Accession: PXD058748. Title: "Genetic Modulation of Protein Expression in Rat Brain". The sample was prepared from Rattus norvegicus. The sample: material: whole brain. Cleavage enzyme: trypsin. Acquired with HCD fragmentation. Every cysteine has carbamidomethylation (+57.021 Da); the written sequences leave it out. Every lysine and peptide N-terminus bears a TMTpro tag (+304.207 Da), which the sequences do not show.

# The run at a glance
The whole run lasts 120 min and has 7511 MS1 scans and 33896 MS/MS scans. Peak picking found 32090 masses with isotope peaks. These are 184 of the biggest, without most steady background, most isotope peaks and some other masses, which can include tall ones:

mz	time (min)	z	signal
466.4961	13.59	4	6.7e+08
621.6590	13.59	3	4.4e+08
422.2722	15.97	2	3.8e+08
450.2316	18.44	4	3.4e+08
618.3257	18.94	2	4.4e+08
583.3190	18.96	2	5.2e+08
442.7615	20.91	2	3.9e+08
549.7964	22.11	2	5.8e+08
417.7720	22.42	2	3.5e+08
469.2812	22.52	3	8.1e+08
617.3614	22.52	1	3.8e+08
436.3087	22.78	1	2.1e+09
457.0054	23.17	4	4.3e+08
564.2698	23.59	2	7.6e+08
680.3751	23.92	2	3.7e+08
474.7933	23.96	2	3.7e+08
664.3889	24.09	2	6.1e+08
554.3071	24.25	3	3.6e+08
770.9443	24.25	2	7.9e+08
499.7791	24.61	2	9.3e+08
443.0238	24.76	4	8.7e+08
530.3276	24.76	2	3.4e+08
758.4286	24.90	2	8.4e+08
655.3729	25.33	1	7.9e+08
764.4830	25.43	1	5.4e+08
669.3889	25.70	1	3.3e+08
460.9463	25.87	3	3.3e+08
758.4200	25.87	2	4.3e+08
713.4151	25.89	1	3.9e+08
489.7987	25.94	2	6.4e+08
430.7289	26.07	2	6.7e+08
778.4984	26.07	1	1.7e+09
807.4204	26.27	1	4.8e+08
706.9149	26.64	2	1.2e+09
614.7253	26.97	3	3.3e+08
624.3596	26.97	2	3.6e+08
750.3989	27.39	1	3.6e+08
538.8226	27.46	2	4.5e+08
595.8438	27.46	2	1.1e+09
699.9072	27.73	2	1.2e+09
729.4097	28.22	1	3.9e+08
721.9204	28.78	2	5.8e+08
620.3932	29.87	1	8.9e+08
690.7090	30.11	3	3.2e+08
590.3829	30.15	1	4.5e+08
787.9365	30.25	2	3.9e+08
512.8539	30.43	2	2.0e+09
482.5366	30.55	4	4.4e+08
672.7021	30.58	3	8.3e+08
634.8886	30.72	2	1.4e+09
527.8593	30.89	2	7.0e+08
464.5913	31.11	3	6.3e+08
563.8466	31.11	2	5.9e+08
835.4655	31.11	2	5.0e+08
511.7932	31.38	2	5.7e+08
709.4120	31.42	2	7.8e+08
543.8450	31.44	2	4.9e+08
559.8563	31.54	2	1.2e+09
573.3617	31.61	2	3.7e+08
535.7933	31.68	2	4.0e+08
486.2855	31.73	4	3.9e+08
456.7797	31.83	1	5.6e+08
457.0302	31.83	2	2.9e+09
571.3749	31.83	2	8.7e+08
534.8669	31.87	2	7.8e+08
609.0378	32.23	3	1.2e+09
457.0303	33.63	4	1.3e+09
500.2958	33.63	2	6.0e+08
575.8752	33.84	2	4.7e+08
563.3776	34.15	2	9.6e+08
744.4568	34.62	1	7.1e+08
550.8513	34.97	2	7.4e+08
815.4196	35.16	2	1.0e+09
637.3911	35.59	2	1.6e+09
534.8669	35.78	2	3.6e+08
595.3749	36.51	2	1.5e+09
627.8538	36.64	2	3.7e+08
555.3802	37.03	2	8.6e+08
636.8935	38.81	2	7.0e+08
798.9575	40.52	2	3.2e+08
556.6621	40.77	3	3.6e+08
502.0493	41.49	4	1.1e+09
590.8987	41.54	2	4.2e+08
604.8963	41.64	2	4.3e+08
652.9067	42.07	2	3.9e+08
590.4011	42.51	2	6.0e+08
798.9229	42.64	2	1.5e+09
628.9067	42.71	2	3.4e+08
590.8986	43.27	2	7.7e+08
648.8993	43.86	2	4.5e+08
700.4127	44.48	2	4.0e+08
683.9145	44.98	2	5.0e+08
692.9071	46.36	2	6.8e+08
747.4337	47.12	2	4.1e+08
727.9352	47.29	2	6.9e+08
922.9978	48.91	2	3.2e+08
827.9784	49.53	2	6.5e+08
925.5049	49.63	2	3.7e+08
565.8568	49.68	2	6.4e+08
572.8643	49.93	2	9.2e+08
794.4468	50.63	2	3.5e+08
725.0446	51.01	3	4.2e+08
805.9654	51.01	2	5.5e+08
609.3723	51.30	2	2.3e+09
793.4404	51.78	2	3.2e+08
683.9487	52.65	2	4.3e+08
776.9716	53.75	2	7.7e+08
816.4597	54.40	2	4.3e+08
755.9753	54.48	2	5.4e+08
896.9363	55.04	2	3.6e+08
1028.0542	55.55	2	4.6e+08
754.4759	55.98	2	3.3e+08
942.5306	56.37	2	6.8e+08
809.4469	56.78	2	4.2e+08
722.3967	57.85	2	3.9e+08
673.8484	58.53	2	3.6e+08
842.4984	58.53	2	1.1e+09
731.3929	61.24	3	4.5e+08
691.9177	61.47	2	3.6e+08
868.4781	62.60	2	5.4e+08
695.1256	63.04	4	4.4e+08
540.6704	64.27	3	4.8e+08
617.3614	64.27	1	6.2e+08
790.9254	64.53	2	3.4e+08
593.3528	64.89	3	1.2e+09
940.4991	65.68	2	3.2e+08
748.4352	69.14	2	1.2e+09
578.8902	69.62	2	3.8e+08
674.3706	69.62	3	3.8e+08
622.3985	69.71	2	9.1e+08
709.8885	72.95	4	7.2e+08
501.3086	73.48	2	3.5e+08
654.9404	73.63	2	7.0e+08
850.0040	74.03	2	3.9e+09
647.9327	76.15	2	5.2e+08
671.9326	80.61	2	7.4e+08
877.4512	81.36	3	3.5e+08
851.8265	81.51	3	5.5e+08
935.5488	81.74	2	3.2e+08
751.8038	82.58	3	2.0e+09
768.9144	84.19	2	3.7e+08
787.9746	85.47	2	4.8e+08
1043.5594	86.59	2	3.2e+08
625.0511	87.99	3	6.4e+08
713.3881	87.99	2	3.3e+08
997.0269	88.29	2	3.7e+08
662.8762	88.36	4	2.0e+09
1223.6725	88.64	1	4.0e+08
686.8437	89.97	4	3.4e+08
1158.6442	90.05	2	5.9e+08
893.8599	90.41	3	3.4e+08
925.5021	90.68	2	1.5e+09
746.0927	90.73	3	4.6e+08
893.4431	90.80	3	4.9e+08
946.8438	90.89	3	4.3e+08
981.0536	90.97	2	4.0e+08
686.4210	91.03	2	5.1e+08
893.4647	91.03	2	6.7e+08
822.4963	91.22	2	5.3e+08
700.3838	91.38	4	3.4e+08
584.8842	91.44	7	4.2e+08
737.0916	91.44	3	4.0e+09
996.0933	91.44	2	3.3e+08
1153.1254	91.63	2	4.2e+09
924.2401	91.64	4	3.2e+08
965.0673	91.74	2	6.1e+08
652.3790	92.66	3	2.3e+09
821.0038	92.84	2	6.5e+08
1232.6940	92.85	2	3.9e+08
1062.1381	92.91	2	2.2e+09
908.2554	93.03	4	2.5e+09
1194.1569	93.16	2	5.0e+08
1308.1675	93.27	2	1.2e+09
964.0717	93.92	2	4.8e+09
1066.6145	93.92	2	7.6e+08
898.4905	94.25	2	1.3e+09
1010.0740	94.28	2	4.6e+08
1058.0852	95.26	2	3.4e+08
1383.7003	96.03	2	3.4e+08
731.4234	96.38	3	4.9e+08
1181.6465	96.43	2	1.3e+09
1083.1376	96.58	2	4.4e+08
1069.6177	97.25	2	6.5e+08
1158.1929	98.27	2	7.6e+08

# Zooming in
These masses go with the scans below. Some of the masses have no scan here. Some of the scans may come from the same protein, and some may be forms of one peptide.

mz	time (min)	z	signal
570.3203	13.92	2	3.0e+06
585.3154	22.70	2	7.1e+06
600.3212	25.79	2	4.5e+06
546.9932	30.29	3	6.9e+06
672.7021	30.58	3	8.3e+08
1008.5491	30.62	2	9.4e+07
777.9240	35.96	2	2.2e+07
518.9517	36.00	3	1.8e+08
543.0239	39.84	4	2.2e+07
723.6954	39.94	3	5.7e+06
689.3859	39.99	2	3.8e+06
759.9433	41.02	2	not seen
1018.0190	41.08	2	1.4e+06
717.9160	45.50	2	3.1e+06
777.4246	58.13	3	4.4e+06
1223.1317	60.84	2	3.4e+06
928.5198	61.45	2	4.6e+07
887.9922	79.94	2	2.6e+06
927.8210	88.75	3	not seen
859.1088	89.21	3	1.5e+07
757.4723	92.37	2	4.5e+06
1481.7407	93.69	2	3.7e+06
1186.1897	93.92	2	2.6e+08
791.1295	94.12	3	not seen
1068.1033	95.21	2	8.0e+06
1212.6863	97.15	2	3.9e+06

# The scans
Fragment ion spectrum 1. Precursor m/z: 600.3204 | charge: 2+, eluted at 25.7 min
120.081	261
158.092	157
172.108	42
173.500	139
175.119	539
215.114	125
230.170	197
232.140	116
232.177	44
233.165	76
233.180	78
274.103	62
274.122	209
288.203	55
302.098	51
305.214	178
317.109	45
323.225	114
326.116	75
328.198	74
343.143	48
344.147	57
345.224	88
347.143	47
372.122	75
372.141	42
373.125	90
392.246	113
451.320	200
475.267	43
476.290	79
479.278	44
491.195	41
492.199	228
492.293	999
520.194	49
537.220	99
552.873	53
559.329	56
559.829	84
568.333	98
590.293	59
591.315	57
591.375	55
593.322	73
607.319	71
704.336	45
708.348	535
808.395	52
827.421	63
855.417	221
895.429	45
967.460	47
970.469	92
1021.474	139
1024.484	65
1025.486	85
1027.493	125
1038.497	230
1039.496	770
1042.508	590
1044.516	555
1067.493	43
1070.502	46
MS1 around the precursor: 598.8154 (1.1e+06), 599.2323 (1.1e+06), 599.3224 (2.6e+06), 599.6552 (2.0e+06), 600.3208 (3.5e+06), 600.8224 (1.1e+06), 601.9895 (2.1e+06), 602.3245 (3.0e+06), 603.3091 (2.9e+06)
Sequence: SSNDFIGR (99%)
Fragment ions: 175.12 -> y1, 232.14 -> y2, 345.22 -> y3, 492.29 -> y4, 607.32 -> y5, 808.40 -> y7, 392.25 -> b1, 479.28 -> b2, 593.32 -> b3, 708.35 -> b4, 855.42 -> b5, 158.09 -> y1-NH3, 215.11 -> y2-NH3, 328.20 -> y3-NH3, 475.27 -> y4-NH3, 590.29 -> y5-NH3, 704.34 -> y6-NH3, 827.42 -> a5, 591.32 -> parent-H2O 2+, 317.11 -> int(SND), 120.08 -> imm(F), 305.21 -> intact tag

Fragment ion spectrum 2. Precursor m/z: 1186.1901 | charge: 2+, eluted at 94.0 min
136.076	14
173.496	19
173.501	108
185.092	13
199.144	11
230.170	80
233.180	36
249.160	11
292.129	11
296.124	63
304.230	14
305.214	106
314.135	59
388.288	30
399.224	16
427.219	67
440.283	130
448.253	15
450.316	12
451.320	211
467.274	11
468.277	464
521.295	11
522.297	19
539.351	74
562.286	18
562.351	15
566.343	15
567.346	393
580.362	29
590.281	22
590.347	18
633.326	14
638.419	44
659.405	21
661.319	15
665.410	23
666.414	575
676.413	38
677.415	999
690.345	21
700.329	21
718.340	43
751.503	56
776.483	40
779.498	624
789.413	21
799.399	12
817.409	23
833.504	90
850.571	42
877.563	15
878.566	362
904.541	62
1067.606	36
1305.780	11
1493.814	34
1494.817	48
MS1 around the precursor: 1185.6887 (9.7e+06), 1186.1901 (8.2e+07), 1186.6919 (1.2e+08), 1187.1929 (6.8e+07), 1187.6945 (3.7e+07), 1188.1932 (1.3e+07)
Sequence: YVVLVPSELYAGVPEK (99%)
Fragment ions: 451.32 -> y1, 580.36 -> y2, 677.42 -> y3, 776.48 -> y4, 833.50 -> y5, 904.54 -> y6, 1067.61 -> y7, 1493.81 -> y11, 468.28 -> b1, 567.35 -> b2, 666.41 -> b3, 779.50 -> b4, 878.57 -> b5, 562.35 -> y2-H2O, 659.41 -> y3-H2O, 440.28 -> a1, 539.35 -> a2, 638.42 -> a3, 751.50 -> a4, 850.57 -> a5, 185.09 -> int(PS), 199.14 -> int(VV), 292.13 -> int(YAG), 296.12 -> int(PSE-H2O), 314.14 -> int(PSE), 427.22 -> int(PSEL), 590.28 -> int(PSELY), 661.32 -> int(PSELYA), 136.08 -> imm(Y), 305.21 -> intact tag, 1494.82 -> y11 iso1

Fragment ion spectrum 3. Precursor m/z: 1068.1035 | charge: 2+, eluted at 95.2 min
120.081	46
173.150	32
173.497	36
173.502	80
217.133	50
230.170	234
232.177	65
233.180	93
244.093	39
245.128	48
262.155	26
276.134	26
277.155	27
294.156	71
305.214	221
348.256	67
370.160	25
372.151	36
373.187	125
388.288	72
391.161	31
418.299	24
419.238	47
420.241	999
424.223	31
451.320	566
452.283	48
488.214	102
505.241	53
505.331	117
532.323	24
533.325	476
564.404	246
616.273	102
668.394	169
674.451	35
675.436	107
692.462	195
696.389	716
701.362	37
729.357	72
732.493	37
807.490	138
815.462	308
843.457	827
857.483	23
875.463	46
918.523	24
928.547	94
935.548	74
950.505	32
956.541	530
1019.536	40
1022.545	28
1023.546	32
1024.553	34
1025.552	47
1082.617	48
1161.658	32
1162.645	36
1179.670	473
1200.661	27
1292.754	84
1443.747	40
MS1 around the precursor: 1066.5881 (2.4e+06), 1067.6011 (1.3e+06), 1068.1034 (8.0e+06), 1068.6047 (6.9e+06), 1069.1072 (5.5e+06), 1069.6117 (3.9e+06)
Sequence: DIYFLPFQDQLK (99%)
Fragment ions: 451.32 -> y1, 564.40 -> y2, 692.46 -> y3, 807.49 -> y4, 935.55 -> y5, 1082.62 -> y6, 1179.67 -> y7, 1292.75 -> y8, 420.24 -> b1, 533.33 -> b2, 696.39 -> b3, 843.46 -> b4, 956.54 -> b5, 1200.66 -> b7, 1443.75 -> b9, 674.45 -> y3-H2O, 675.44 -> y3-NH3, 918.52 -> y5-NH3, 1161.66 -> y7-H2O, 1162.65 -> y7-NH3, 505.33 -> a2, 668.39 -> a3, 815.46 -> a4, 928.55 -> a5, 217.13 -> int(PF-CO), 244.09 -> int(QD), 245.13 -> int(PF), 276.13 -> int(FQ), 277.16 -> int(IY), 372.15 -> int(QDQ), 373.19 -> int(PFQ), 391.16 -> int(FQD), 424.22 -> int(IYF), 488.21 -> int(PFQD), 616.27 -> int(PFQDQ), 729.36 -> int(PFQDQL), 120.08 -> imm(F), 305.21 -> intact tag

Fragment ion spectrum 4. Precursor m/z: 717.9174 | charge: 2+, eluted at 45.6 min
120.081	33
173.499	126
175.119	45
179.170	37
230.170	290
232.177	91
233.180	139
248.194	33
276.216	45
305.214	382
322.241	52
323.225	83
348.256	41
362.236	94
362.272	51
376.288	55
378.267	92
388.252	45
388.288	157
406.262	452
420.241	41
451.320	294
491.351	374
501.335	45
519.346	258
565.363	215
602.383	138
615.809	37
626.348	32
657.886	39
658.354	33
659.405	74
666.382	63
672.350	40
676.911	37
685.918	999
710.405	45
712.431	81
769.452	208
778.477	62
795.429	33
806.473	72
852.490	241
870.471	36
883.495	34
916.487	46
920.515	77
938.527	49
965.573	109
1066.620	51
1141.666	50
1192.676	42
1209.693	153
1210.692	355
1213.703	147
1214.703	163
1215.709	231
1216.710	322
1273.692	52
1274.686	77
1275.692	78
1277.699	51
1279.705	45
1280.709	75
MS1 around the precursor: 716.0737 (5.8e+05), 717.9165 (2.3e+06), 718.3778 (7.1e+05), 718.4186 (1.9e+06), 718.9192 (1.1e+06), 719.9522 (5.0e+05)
Sequence: TIM[+15.9949]GFNK (99%)
Fragment ions: 451.32 -> y1, 565.36 -> y2, 712.43 -> y3, 769.45 -> y4, 916.49 -> y5, 406.26 -> b1, 519.35 -> b2, 666.38 -> b3, 870.47 -> b5, 852.49 -> y5-CH4SO, 965.57 -> y6-CH4SO, 501.34 -> b2-H2O, 602.38 -> b3-CH4SO, 659.41 -> b4-CH4SO, 806.47 -> b5-CH4SO, 920.52 -> b6-CH4SO, 378.27 -> a1, 491.35 -> a2, 685.92 -> parent-CH4SO 2+, 120.08 -> imm(F), 305.21 -> intact tag

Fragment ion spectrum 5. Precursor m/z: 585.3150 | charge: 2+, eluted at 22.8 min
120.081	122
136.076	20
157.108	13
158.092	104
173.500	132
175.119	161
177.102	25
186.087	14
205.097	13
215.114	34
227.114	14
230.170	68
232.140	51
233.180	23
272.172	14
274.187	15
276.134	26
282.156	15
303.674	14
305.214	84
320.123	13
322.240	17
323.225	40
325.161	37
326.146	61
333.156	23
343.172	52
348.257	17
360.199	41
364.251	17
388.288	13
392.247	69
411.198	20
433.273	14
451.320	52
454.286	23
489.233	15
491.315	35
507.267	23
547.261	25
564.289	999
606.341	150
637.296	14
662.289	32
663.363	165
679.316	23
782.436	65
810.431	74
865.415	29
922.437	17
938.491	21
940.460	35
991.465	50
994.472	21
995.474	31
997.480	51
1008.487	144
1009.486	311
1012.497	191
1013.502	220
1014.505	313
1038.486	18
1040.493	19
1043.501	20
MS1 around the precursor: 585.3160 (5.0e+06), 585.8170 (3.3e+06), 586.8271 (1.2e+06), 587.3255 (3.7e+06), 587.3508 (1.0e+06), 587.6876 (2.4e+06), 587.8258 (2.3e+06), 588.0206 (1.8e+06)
Sequence: SVDGFQGR (99%)
Fragment ions: 175.12 -> y1, 232.14 -> y2, 360.20 -> y3, 507.27 -> y4, 564.29 -> y5, 679.32 -> y6, 392.25 -> b1, 491.32 -> b2, 606.34 -> b3, 663.36 -> b4, 810.43 -> b5, 938.49 -> b6, 157.11 -> y1-H2O, 158.09 -> y1-NH3, 215.11 -> y2-NH3, 343.17 -> y3-NH3, 547.26 -> y5-NH3, 662.29 -> y6-NH3, 364.25 -> a1, 782.44 -> a5, 177.10 -> int(GF-CO), 186.09 -> int(QG), 205.10 -> int(GF), 276.13 -> int(FQ), 320.12 -> int(DGF), 333.16 -> int(GFQ), 120.08 -> imm(F), 305.21 -> intact tag

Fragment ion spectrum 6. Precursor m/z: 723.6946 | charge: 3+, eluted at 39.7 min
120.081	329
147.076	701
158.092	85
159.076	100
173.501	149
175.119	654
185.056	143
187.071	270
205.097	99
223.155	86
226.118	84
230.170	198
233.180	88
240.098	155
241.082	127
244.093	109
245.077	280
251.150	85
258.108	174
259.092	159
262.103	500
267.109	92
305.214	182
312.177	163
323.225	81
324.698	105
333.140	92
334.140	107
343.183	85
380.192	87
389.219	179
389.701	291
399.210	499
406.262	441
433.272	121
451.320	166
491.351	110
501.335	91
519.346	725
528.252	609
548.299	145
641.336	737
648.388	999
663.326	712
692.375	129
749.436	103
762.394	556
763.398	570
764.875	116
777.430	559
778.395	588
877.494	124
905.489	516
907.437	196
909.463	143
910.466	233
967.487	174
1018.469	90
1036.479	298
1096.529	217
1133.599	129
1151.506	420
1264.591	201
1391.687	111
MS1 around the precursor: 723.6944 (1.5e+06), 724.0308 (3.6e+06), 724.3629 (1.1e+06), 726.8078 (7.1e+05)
Sequence: TIEEQLDEEHLESHR (99%)
Fragment ions: 175.12 -> y1, 312.18 -> y2, 399.21 -> y3, 528.25 -> y4, 641.34 -> y5, 778.40 -> y6, 389.70 -> y6 2+, 907.44 -> y7, 1036.48 -> y8, 1151.51 -> y9, 1264.59 -> y10, 406.26 -> b1, 519.35 -> b2, 648.39 -> b3, 777.43 -> b4, 905.49 -> b5, 1133.60 -> b7, 1391.69 -> b9, 764.88 -> b10 2+, 158.09 -> y1-NH3, 1018.47 -> y8-H2O, 501.34 -> b2-H2O, 491.35 -> a2, 749.44 -> a4, 877.49 -> a5, 223.16 -> int(HL-CO), 240.10 -> int(EQ-H2O), 241.08 -> int(EE-H2O), 245.08 -> int(DE), 251.15 -> int(HL), 258.11 -> int(EQ), 259.09 -> int(EE), 267.11 -> int(EH), 380.19 -> int(EHL), 305.21 -> intact tag

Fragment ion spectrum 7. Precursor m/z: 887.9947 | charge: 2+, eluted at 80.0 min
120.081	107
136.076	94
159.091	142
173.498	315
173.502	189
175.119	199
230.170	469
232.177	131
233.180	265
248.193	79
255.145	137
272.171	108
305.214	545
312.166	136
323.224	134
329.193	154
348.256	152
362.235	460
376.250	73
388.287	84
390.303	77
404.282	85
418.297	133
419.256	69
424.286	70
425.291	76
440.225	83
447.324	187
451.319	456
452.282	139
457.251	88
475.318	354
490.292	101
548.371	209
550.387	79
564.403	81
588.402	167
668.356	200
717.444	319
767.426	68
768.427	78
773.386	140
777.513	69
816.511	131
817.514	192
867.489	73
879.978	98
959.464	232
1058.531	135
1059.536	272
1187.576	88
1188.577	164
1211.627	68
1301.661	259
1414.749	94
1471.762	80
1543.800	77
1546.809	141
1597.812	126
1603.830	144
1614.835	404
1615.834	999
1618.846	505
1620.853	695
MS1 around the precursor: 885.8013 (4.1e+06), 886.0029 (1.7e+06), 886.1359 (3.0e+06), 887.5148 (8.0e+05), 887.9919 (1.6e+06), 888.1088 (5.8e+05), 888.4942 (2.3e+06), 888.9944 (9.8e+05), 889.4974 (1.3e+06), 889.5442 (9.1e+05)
Sequence: GILEVWSTQQGPR (99%)
Fragment ions: 175.12 -> y1, 272.17 -> y2, 329.19 -> y3, 457.25 -> y4, 773.39 -> y7, 959.46 -> y8, 1058.53 -> y9, 1187.58 -> y10, 362.24 -> b1, 475.32 -> b2, 588.40 -> b3, 717.44 -> b4, 816.51 -> b5, 255.15 -> y2-NH3, 312.17 -> y3-NH3, 440.23 -> y4-NH3, 447.32 -> a2, 159.09 -> imm(W), 305.21 -> intact tag

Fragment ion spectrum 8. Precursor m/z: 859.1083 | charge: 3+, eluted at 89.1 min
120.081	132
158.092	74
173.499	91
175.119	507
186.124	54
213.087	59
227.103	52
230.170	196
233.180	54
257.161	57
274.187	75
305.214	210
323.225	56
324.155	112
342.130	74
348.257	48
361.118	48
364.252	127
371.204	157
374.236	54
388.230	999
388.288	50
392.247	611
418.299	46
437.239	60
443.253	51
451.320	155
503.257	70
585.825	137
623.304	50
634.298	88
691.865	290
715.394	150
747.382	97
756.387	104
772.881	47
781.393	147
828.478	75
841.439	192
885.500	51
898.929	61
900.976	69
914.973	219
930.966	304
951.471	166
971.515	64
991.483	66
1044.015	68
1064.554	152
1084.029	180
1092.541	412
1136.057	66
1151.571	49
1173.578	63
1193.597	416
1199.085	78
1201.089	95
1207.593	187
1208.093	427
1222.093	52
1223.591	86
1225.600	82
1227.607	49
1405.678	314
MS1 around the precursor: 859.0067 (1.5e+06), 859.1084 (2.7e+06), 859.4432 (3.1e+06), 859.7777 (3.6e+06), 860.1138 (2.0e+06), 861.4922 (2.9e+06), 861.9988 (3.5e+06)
Sequence: SPPELGERPDEIGFIMDNVR (99%)
Fragment ions: 175.12 -> y1, 274.19 -> y2, 388.23 -> y3, 503.26 -> y4, 634.30 -> y5, 747.38 -> y6, 951.47 -> y8, 1064.55 -> y9, 1193.60 -> y10, 1405.68 -> y12, 781.39 -> y13 2+, 930.97 -> y16 2+, 1044.02 -> y18 2+, 1092.54 -> y19 2+, 392.25 -> b1, 715.39 -> b4, 828.48 -> b5, 885.50 -> b6, 585.83 -> b8 2+, 691.87 -> b10 2+, 756.39 -> b11 2+, 841.44 -> b13 2+, 914.97 -> b14 2+, 971.52 -> b15 2+, 1151.57 -> b18 2+, 158.09 -> y1-NH3, 257.16 -> y2-NH3, 371.20 -> y3-NH3, 772.88 -> y13-NH3 2+, 1084.03 -> y19-NH3 2+, 364.25 -> a1, 213.09 -> int(PD), 227.10 -> int(PE), 324.16 -> int(PPE), 342.13 -> int(PDE), 361.12 -> int(MDN), 437.24 -> int(PPEL), 623.30 -> int(PPELGE), 120.08 -> imm(F), 305.21 -> intact tag

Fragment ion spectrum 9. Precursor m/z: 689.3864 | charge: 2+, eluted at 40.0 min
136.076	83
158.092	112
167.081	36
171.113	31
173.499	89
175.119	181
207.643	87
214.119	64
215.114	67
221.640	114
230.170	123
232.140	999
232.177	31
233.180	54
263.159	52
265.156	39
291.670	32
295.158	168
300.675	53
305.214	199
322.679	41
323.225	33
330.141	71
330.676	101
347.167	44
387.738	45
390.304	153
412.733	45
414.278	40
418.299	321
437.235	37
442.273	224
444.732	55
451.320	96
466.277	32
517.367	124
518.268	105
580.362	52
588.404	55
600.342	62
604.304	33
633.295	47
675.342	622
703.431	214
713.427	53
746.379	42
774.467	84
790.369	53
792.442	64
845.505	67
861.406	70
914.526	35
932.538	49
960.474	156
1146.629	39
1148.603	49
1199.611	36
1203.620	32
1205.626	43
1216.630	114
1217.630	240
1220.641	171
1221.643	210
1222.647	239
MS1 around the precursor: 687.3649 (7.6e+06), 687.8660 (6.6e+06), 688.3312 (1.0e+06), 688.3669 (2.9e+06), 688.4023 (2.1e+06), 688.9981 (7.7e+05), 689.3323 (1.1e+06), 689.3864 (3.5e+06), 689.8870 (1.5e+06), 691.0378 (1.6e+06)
Sequence: IVADAASVDGR (99%)
Fragment ions: 175.12 -> y1, 232.14 -> y2, 347.17 -> y3, 604.30 -> y6, 675.34 -> y7, 790.37 -> y8, 861.41 -> y9, 960.47 -> y10, 418.30 -> b1, 517.37 -> b2, 588.40 -> b3, 703.43 -> b4, 774.47 -> b5, 845.51 -> b6, 932.54 -> b7, 1146.63 -> b9, 158.09 -> y1-NH3, 215.11 -> y2-NH3, 330.14 -> y3-NH3, 914.53 -> b7-H2O, 390.30 -> a1, 171.11 -> int(VA), 305.21 -> intact tag

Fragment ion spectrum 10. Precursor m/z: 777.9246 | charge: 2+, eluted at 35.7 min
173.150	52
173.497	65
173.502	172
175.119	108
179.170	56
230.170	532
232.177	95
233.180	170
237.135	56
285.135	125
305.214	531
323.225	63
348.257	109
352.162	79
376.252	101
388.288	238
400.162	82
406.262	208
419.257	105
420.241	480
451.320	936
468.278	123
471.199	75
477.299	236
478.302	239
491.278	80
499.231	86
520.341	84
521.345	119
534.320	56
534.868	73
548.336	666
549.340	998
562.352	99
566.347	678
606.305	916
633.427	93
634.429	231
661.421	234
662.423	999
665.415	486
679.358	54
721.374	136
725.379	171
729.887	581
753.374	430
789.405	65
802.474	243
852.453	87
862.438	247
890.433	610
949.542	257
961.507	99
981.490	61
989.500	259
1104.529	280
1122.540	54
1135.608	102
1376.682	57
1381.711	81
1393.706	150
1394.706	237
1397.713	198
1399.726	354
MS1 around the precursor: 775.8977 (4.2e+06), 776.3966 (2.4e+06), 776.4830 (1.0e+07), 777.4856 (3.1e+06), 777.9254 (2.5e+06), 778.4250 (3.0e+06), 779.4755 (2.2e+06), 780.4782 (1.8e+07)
Sequence: DADFHVDK (99%)
Fragment ions: 451.32 -> y1, 566.35 -> y2, 665.42 -> y3, 802.47 -> y4, 949.54 -> y5, 1135.61 -> y7, 420.24 -> b1, 491.28 -> b2, 606.31 -> b3, 753.37 -> b4, 890.43 -> b5, 989.50 -> b6, 1104.53 -> b7, 548.34 -> y2-H2O, 725.38 -> a4, 862.44 -> a5, 961.51 -> a6, 237.14 -> int(HV), 285.14 -> int(FH), 352.16 -> int(HVD), 400.16 -> int(DFH), 471.20 -> int(ADFH), 499.23 -> int(DFHV), 305.21 -> intact tag

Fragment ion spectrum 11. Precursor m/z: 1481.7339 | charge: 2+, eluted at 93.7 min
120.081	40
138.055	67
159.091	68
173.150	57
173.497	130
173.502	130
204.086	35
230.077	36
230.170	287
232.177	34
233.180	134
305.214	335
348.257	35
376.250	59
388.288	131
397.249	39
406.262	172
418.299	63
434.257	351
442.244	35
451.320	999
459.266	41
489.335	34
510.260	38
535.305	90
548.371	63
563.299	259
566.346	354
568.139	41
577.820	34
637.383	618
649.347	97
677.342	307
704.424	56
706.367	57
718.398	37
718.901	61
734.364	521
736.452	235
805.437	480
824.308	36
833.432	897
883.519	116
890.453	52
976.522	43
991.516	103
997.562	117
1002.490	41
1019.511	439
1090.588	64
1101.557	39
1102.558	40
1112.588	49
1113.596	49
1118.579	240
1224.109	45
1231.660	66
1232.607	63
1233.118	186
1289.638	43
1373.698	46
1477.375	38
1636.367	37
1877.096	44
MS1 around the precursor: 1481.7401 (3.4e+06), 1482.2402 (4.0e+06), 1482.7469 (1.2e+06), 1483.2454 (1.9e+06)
Sequence: EENGVWVLNDENFDNFVADK (99%)
Fragment ions: 451.32 -> y1, 566.35 -> y2, 637.38 -> y3, 736.45 -> y4, 883.52 -> y5, 997.56 -> y6, 1112.59 -> y7, 1373.70 -> y9, 434.26 -> b1, 563.30 -> b2, 677.34 -> b3, 734.36 -> b4, 833.43 -> b5, 1019.51 -> b6, 1118.58 -> b7, 1231.66 -> b8, 1002.49 -> b6-NH3, 1101.56 -> b7-NH3, 406.26 -> a1, 535.31 -> a2, 649.35 -> a3, 706.37 -> a4, 805.44 -> a5, 991.52 -> a6, 1090.59 -> a7, 230.08 -> int(ND), 442.24 -> int(GVWV), 120.08 -> imm(F), 159.09 -> imm(W), 305.21 -> intact tag, 1102.56 -> b7-NH3 iso1, 1113.60 -> y7 iso1

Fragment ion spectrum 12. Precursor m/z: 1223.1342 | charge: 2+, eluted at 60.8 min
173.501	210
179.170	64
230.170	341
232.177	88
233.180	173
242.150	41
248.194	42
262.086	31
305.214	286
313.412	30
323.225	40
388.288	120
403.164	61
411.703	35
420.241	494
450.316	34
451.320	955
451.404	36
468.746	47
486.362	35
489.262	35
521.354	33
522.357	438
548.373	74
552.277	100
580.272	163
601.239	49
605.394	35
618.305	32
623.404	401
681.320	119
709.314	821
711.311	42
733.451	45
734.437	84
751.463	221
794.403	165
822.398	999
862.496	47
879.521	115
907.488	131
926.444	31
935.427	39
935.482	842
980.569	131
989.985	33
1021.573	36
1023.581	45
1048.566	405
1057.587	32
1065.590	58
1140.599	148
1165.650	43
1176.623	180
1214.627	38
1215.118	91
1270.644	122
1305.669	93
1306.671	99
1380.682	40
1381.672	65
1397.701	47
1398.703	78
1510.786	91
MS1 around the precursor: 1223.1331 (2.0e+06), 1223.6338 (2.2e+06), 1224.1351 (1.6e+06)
Sequence: DCELLLQECTQQTAK (99%)
Fragment ions: 451.32 -> y1, 522.36 -> y2, 623.40 -> y3, 751.46 -> y4, 879.52 -> y5, 980.57 -> y6, 1140.60 -> y7, 1397.70 -> y9, 1510.79 -> y10, 420.24 -> b1, 580.27 -> b2, 709.31 -> b3, 822.40 -> b4, 935.48 -> b5, 1048.57 -> b6, 1176.62 -> b7, 1305.67 -> b8, 605.39 -> y3-H2O, 733.45 -> y4-H2O, 734.44 -> y4-NH3, 862.50 -> y5-NH3, 1380.68 -> y9-NH3, 552.28 -> a2, 681.32 -> a3, 794.40 -> a4, 907.49 -> a5, 1214.63 -> parent-NH3 2+, 242.15 -> int(LQ), 262.09 -> int(CT), 403.16 -> int(CEL), 305.21 -> intact tag, 1215.12 -> parent-NH3 2+ iso1, 1306.67 -> b8 iso1, 1398.70 -> y9 iso1

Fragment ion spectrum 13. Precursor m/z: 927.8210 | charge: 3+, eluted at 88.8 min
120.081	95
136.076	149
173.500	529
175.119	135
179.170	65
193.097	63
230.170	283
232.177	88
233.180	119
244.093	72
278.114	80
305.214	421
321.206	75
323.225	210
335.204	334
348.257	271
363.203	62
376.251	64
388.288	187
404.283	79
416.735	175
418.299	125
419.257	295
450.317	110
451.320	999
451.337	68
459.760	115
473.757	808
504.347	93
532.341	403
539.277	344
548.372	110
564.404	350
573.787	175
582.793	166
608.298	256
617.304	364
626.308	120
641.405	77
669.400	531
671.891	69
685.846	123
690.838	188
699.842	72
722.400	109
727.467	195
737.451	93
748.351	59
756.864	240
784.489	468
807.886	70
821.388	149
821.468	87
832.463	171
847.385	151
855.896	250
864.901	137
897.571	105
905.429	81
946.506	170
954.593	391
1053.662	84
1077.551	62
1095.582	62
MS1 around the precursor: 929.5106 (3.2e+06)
Sequence: NIHYNMSSFNESVGLGYLK (99%)
Fragment ions: 451.32 -> y1, 564.40 -> y2, 727.47 -> y3, 784.49 -> y4, 897.57 -> y5, 954.59 -> y6, 1053.66 -> y7, 419.26 -> b1, 532.34 -> b2, 669.40 -> b3, 335.20 -> b3 2+, 832.46 -> b4, 416.74 -> b4 2+, 946.51 -> b5, 473.76 -> b5 2+, 1077.55 -> b6, 539.28 -> b6 2+, 582.79 -> b7 2+, 626.31 -> b8 2+, 699.84 -> b9 2+, 756.86 -> b10 2+, 821.39 -> b11 2+, 864.90 -> b12 2+, 573.79 -> b7-H2O 2+, 617.30 -> b8-H2O 2+, 690.84 -> b9-H2O 2+, 748.35 -> b10-NH3 2+, 855.90 -> b12-H2O 2+, 905.43 -> b13-H2O 2+, 504.35 -> a2, 641.41 -> a3, 244.09 -> int(NE), 278.11 -> int(YN), 120.08 -> imm(F), 136.08 -> imm(Y), 305.21 -> intact tag

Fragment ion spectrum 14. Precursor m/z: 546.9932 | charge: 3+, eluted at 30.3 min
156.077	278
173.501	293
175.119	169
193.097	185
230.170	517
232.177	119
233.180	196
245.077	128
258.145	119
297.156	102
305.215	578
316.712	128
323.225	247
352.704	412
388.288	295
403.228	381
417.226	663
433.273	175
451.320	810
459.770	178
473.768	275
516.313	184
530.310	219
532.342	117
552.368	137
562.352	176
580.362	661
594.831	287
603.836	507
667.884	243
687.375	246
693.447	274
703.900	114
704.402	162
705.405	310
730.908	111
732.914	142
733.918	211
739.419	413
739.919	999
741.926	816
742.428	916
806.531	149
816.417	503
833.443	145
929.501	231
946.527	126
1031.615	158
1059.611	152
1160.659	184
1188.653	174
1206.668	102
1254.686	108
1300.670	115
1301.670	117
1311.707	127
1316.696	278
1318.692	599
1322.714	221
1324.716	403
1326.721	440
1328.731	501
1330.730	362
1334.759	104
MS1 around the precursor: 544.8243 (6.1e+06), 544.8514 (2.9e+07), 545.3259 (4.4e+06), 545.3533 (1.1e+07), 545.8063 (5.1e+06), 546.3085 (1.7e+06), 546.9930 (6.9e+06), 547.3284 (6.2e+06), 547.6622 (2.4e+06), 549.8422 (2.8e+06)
Sequence: QRDELIEK (99%)
Fragment ions: 451.32 -> y1, 580.36 -> y2, 693.45 -> y3, 806.53 -> y4, 433.27 -> b1, 704.40 -> b3, 352.70 -> b3 2+, 833.44 -> b4, 417.23 -> b4 2+, 946.53 -> b5, 473.77 -> b5 2+, 1059.61 -> b6, 530.31 -> b6 2+, 1188.65 -> b7, 594.83 -> b7 2+, 562.35 -> y2-H2O, 687.38 -> b3-NH3, 816.42 -> b4-NH3, 929.50 -> b5-NH3, 1031.62 -> a6, 1160.66 -> a7, 305.22 -> intact tag

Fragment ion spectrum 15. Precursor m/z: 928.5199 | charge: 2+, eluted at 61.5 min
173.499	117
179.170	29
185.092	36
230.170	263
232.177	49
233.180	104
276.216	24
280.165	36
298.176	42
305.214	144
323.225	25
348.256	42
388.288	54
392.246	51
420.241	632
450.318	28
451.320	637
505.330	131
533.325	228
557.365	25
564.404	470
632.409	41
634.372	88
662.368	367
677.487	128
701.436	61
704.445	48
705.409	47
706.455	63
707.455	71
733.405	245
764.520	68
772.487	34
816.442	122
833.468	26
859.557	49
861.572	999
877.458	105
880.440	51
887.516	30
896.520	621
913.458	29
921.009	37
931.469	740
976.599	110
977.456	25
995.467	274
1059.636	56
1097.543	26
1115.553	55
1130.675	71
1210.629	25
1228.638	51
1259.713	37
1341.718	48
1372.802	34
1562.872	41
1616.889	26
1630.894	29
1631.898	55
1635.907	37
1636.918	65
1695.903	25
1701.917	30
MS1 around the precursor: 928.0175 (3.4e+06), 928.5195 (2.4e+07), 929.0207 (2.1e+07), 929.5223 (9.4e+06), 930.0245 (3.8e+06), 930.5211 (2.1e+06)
Sequence: DIEAM[+15.9949]DPSILK (99%)
Fragment ions: 451.32 -> y1, 564.40 -> y2, 677.49 -> y3, 764.52 -> y4, 861.57 -> y5, 976.60 -> y6, 420.24 -> b1, 533.33 -> b2, 662.37 -> b3, 733.41 -> b4, 880.44 -> b5, 995.47 -> b6, 1059.64 -> y7-CH4SO, 1130.68 -> y8-CH4SO, 1259.71 -> y9-CH4SO, 1372.80 -> y10-CH4SO, 816.44 -> b5-CH4SO, 931.47 -> b6-CH4SO, 977.46 -> b6-H2O, 1115.55 -> b8-CH4SO, 1228.64 -> b9-CH4SO, 1341.72 -> b10-CH4SO, 392.25 -> a1, 505.33 -> a2, 634.37 -> a3, 705.41 -> a4, 896.52 -> parent-CH4SO 2+, 185.09 -> int(PS), 280.17 -> int(PSI-H2O), 298.18 -> int(PSI), 305.21 -> intact tag

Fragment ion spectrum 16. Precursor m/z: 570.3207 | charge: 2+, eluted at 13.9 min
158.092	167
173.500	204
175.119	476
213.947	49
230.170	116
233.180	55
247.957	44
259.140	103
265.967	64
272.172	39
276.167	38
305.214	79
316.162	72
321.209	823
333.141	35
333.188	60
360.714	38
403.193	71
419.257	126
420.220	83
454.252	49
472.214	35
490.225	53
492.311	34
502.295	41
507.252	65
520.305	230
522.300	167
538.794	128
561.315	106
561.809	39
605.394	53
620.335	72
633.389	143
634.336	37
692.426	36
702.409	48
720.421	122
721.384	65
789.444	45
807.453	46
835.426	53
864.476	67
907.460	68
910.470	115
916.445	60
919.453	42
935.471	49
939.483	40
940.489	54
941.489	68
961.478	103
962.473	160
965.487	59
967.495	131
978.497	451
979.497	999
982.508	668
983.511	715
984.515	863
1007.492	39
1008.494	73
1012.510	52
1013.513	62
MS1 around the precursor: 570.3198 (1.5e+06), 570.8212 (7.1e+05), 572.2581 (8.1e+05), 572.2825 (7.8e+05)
Sequence: NTLSSGTR (99%)
Fragment ions: 175.12 -> y1, 276.17 -> y2, 333.19 -> y3, 420.22 -> y4, 507.25 -> y5, 620.34 -> y6, 721.38 -> y7, 419.26 -> b1, 520.31 -> b2, 633.39 -> b3, 720.42 -> b4, 807.45 -> b5, 864.48 -> b6, 158.09 -> y1-NH3, 259.14 -> y2-NH3, 316.16 -> y3-NH3, 403.19 -> y4-NH3, 490.23 -> y5-NH3, 502.30 -> b2-H2O, 702.41 -> b4-H2O, 789.44 -> b5-H2O, 492.31 -> a2, 605.39 -> a3, 692.43 -> a4, 561.32 -> parent-H2O 2+, 561.81 -> parent-NH3 2+, 333.14 -> int(SSGT), 305.21 -> intact tag

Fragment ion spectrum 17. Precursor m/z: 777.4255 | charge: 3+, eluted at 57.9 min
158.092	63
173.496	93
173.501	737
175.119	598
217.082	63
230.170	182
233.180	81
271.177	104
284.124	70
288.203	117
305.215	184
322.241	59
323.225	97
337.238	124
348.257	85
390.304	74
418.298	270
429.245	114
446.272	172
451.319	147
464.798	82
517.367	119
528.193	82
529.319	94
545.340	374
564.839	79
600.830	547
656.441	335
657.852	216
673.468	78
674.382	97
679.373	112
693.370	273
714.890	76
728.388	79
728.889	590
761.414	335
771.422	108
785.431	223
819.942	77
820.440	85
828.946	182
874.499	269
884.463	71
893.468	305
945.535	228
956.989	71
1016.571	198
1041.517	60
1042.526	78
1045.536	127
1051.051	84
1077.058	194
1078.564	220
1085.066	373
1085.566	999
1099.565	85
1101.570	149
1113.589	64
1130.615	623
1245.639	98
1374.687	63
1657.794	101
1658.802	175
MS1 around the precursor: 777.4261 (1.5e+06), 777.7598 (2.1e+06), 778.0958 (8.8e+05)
Sequence: LVRPGEEDNAAISEVGTIR (99%)
Fragment ions: 175.12 -> y1, 288.20 -> y2, 446.27 -> y4, 545.34 -> y5, 674.38 -> y6, 761.41 -> y7, 874.50 -> y8, 945.54 -> y9, 1016.57 -> y10, 1130.62 -> y11, 1245.64 -> y12, 1374.69 -> y13, 1657.79 -> y16, 956.99 -> y18 2+, 418.30 -> b1, 517.37 -> b2, 673.47 -> b3, 337.24 -> b3 2+, 600.83 -> b8 2+, 657.85 -> b9 2+, 693.37 -> b10 2+, 728.89 -> b11 2+, 785.43 -> b12 2+, 828.95 -> b13 2+, 893.47 -> b14 2+, 158.09 -> y1-NH3, 271.18 -> y2-NH3, 429.25 -> y4-NH3, 1113.59 -> y11-NH3, 656.44 -> b3-NH3, 819.94 -> b13-H2O 2+, 820.44 -> b13-NH3 2+, 884.46 -> b14-H2O 2+, 390.30 -> a1, 771.42 -> parent-H2O 3+, 217.08 -> int(SE), 284.12 -> int(PGE), 528.19 -> int(PGEED), 305.22 -> intact tag, 1658.80 -> y16 iso1

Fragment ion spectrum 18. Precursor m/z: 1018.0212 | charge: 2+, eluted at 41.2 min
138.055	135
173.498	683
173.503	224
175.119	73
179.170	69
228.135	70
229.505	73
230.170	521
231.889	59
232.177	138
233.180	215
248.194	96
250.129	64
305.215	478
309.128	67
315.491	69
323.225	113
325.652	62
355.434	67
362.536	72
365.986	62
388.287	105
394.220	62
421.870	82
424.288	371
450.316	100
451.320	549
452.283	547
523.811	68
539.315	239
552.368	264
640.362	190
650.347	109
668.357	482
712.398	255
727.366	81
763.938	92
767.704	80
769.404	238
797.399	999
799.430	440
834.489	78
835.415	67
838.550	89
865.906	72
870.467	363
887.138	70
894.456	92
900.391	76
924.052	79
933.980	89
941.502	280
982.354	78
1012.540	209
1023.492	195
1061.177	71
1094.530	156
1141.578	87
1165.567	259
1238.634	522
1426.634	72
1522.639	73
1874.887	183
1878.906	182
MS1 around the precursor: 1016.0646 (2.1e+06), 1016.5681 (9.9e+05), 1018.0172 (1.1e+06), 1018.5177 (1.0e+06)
Sequence: FSEEPEAAASCTK (99%)
Fragment ions: 451.32 -> y1, 552.37 -> y2, 712.40 -> y3, 799.43 -> y4, 870.47 -> y5, 941.50 -> y6, 1012.54 -> y7, 1141.58 -> y8, 1238.63 -> y9, 452.28 -> b1, 539.32 -> b2, 668.36 -> b3, 797.40 -> b4, 894.46 -> b5, 1023.49 -> b6, 1094.53 -> b7, 1165.57 -> b8, 650.35 -> b3-H2O, 424.29 -> a1, 640.36 -> a3, 769.40 -> a4, 305.22 -> intact tag

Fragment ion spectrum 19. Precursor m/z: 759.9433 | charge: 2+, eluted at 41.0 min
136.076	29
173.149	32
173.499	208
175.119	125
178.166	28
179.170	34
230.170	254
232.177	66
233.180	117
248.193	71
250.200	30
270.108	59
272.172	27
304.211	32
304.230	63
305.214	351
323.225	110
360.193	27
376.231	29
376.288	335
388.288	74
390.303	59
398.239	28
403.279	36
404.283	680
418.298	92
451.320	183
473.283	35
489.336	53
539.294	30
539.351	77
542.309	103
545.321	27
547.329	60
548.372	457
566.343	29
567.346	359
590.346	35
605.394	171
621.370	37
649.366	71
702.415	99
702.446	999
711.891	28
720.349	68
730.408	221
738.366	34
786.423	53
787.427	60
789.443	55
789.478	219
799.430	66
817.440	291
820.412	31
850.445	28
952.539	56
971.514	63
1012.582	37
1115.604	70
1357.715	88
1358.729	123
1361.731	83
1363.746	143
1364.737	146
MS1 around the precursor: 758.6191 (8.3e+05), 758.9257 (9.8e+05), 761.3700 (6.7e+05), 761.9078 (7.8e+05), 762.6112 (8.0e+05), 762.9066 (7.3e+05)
Sequence: VYYSPGPK (99%)
Fragment ions: 451.32 -> y1, 548.37 -> y2, 605.39 -> y3, 702.45 -> y4, 789.48 -> y5, 952.54 -> y6, 1115.60 -> y7, 404.28 -> b1, 567.35 -> b2, 730.41 -> b3, 817.44 -> b4, 971.51 -> b6, 799.43 -> b4-H2O, 376.29 -> a1, 539.35 -> a2, 702.42 -> a3, 789.44 -> a4, 136.08 -> imm(Y), 305.21 -> intact tag

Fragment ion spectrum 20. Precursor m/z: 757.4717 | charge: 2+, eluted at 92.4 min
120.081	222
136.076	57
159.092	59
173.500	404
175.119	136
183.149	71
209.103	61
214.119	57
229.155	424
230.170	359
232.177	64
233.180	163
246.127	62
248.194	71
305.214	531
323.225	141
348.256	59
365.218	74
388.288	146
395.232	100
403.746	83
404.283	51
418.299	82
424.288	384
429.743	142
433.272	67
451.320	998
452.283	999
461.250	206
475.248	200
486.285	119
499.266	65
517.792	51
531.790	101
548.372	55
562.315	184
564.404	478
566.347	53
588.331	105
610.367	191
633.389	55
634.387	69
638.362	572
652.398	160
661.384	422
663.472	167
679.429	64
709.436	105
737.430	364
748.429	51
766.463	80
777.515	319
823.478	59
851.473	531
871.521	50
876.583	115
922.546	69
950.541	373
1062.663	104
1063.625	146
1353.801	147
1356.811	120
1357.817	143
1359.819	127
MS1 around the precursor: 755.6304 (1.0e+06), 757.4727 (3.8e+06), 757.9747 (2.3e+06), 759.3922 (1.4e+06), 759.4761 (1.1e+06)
Sequence: FWVNVIK (99%)
Fragment ions: 451.32 -> y1, 564.40 -> y2, 663.47 -> y3, 777.52 -> y4, 876.58 -> y5, 1062.66 -> y6, 452.28 -> b1, 638.36 -> b2, 737.43 -> b3, 851.47 -> b4, 950.54 -> b5, 1063.63 -> b6, 424.29 -> a1, 610.37 -> a2, 709.44 -> a3, 823.48 -> a4, 922.55 -> a5, 214.12 -> int(VN), 499.27 -> int(WVNV), 120.08 -> imm(F), 159.09 -> imm(W), 305.21 -> intact tag

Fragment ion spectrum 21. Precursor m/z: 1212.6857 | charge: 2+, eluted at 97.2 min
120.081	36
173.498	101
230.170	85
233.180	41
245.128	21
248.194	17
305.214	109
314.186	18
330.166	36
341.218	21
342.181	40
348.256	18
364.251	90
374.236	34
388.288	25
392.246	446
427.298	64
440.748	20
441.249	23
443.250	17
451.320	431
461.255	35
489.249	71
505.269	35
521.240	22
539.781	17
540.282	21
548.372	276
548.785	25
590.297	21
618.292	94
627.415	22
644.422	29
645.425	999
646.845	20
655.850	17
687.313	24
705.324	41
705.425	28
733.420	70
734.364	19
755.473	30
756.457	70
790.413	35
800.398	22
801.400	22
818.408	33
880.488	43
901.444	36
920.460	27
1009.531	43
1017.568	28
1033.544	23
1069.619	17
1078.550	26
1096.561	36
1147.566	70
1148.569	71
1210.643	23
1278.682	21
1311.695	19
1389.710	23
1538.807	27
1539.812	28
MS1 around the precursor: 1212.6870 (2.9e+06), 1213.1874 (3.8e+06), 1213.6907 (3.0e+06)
Sequence: SPPFFESLTLDLQPPK (99%)
Fragment ions: 451.32 -> y1, 548.37 -> y2, 645.43 -> y3, 392.25 -> b1, 733.42 -> b4, 880.49 -> b5, 1009.53 -> b6, 1096.56 -> b7, 1538.81 -> b11, 627.42 -> y3-H2O, 755.47 -> y4-H2O, 756.46 -> y4-NH3, 1078.55 -> b7-H2O, 364.25 -> a1, 705.43 -> a4, 245.13 -> int(PF), 330.17 -> int(ESL), 342.18 -> int(PPF), 443.25 -> int(LTLD), 489.25 -> int(PPFF), 521.24 -> int(PFFE), 618.29 -> int(PPFFE), 705.32 -> int(PPFFES), 120.08 -> imm(F), 305.21 -> intact tag, 1539.81 -> b11 iso1

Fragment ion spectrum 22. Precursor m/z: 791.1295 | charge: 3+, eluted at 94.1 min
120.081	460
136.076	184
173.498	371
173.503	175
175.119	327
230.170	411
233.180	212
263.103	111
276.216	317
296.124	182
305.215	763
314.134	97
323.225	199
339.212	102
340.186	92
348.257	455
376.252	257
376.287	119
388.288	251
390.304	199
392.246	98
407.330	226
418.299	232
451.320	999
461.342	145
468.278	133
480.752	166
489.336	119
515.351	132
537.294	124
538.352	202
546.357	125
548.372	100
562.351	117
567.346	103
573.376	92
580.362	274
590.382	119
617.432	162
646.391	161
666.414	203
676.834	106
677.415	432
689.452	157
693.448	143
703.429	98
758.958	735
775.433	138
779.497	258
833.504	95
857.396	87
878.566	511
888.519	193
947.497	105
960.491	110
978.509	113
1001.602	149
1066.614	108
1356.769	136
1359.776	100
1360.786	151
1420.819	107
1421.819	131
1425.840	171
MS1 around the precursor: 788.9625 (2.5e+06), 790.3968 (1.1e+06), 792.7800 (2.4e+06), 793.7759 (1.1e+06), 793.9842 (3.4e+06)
The same neutral mass as scan 2, in a different charge state and at about the same time. The peaks in common include scan 2's b2, b3, b4, b5, y1, y2, y3 and y5.
Sequence: YVVLVPSELYAGVPEK (99%)
Fragment ions: 451.32 -> y1, 580.36 -> y2, 677.42 -> y3, 339.21 -> y3 2+, 833.50 -> y5, 468.28 -> b1, 567.35 -> b2, 666.41 -> b3, 779.50 -> b4, 878.57 -> b5, 562.35 -> y2-H2O, 296.12 -> int(PSE-H2O), 314.13 -> int(PSE), 136.08 -> imm(Y), 305.22 -> intact tag

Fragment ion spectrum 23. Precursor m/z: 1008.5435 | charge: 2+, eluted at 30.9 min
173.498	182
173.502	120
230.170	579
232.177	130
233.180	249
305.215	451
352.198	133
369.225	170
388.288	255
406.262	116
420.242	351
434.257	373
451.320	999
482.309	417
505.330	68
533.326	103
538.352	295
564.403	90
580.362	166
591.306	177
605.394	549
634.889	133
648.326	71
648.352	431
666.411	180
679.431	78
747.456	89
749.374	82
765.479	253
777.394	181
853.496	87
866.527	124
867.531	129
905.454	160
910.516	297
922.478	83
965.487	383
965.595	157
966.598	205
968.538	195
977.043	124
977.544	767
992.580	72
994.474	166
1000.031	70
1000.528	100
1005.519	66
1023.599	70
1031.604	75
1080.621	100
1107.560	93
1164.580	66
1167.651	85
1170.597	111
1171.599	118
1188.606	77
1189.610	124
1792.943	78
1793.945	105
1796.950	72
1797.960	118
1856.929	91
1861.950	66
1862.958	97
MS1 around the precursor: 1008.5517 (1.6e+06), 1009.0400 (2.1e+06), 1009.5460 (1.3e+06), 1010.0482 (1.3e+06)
Sequence: NGNGTTSGIGSSVEK (99%)
Fragment ions: 451.32 -> y1, 580.36 -> y2, 679.43 -> y3, 853.50 -> y5, 910.52 -> y6, 1023.60 -> y7, 1080.62 -> y8, 1167.65 -> y9, 1000.03 -> parent-NH3 2+, 305.22 -> intact tag, 1000.53 -> parent-NH3 2+ iso1

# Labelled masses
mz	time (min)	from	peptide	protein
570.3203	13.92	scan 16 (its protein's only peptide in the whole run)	NTLSSGTR	Prr36 (rests on one peptide)
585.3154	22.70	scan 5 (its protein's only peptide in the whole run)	SVDGFQGR	Ighmbp2 (rests on one peptide)
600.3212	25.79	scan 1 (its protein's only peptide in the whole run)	SSNDFIGR	Syt17 (rests on one peptide)
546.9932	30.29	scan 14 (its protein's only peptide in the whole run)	QRDELIEK	Lrrfip2 (rests on one peptide)
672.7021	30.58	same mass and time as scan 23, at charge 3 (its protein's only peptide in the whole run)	NGNGTTSGIGSSVEK	Scn8a (rests on one peptide)
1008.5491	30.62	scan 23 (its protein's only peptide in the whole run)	NGNGTTSGIGSSVEK	Scn8a (rests on one peptide)
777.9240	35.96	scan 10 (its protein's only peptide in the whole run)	DADFHVDK	Serpina1 (rests on one peptide)
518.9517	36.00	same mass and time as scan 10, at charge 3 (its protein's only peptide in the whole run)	DADFHVDK	Serpina1 (rests on one peptide)
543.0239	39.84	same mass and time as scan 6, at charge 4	TIEEQLDEEHLESHR	Pakap
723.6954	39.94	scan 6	TIEEQLDEEHLESHR	Pakap
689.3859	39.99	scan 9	IVADAASVDGR	Vwa8
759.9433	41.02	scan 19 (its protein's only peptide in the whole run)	VYYSPGPK	Sco1 (rests on one peptide)
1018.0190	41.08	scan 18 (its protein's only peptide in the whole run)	FSEEPEAAASCTK	Nop56 (rests on one peptide)
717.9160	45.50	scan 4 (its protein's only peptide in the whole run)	TIM[+15.9949]GFNK	Hsd17b12 (rests on one peptide)
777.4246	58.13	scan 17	LVRPGEEDNAAISEVGTIR	Bmpr2
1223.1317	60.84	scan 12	DCELLLQECTQQTAK	Sec14l2
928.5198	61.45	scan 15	DIEAM[+15.9949]DPSILK	Nsf
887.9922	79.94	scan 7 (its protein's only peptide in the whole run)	GILEVWSTQQGPR	Rab3gap2 (rests on one peptide)
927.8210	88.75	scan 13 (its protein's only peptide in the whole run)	NIHYNMSSFNESVGLGYLK	Plcb4 (rests on one peptide)
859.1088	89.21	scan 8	SPPELGERPDEIGFIMDNVR	Plxna1
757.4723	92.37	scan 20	FWVNVIK	Plxna1
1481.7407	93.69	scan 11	EENGVWVLNDENFDNFVADK	Pdia4
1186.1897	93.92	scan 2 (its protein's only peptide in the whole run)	YVVLVPSELYAGVPEK	A1m (rests on one peptide)
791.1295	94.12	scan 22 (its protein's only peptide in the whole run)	YVVLVPSELYAGVPEK	A1m (rests on one peptide)
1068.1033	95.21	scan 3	DIYFLPFQDQLK	Vwa8
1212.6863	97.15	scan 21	SPPFFESLTLDLQPPK	Aco1

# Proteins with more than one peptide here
- Scans 3 and 9: 2 peptides of von Willebrand factor A domain-containing protein 8 (Vwa8, A0A0G2K3W1). These scans cover residues 264-275 and 876-886 of its 1905 residues.
- Scans 8 and 20: 2 peptides of Plexin-A1 (Plxna1, A0A8I6AGW9). These scans cover residues 1214-1233 and 1848-1854 of its 1995 residues.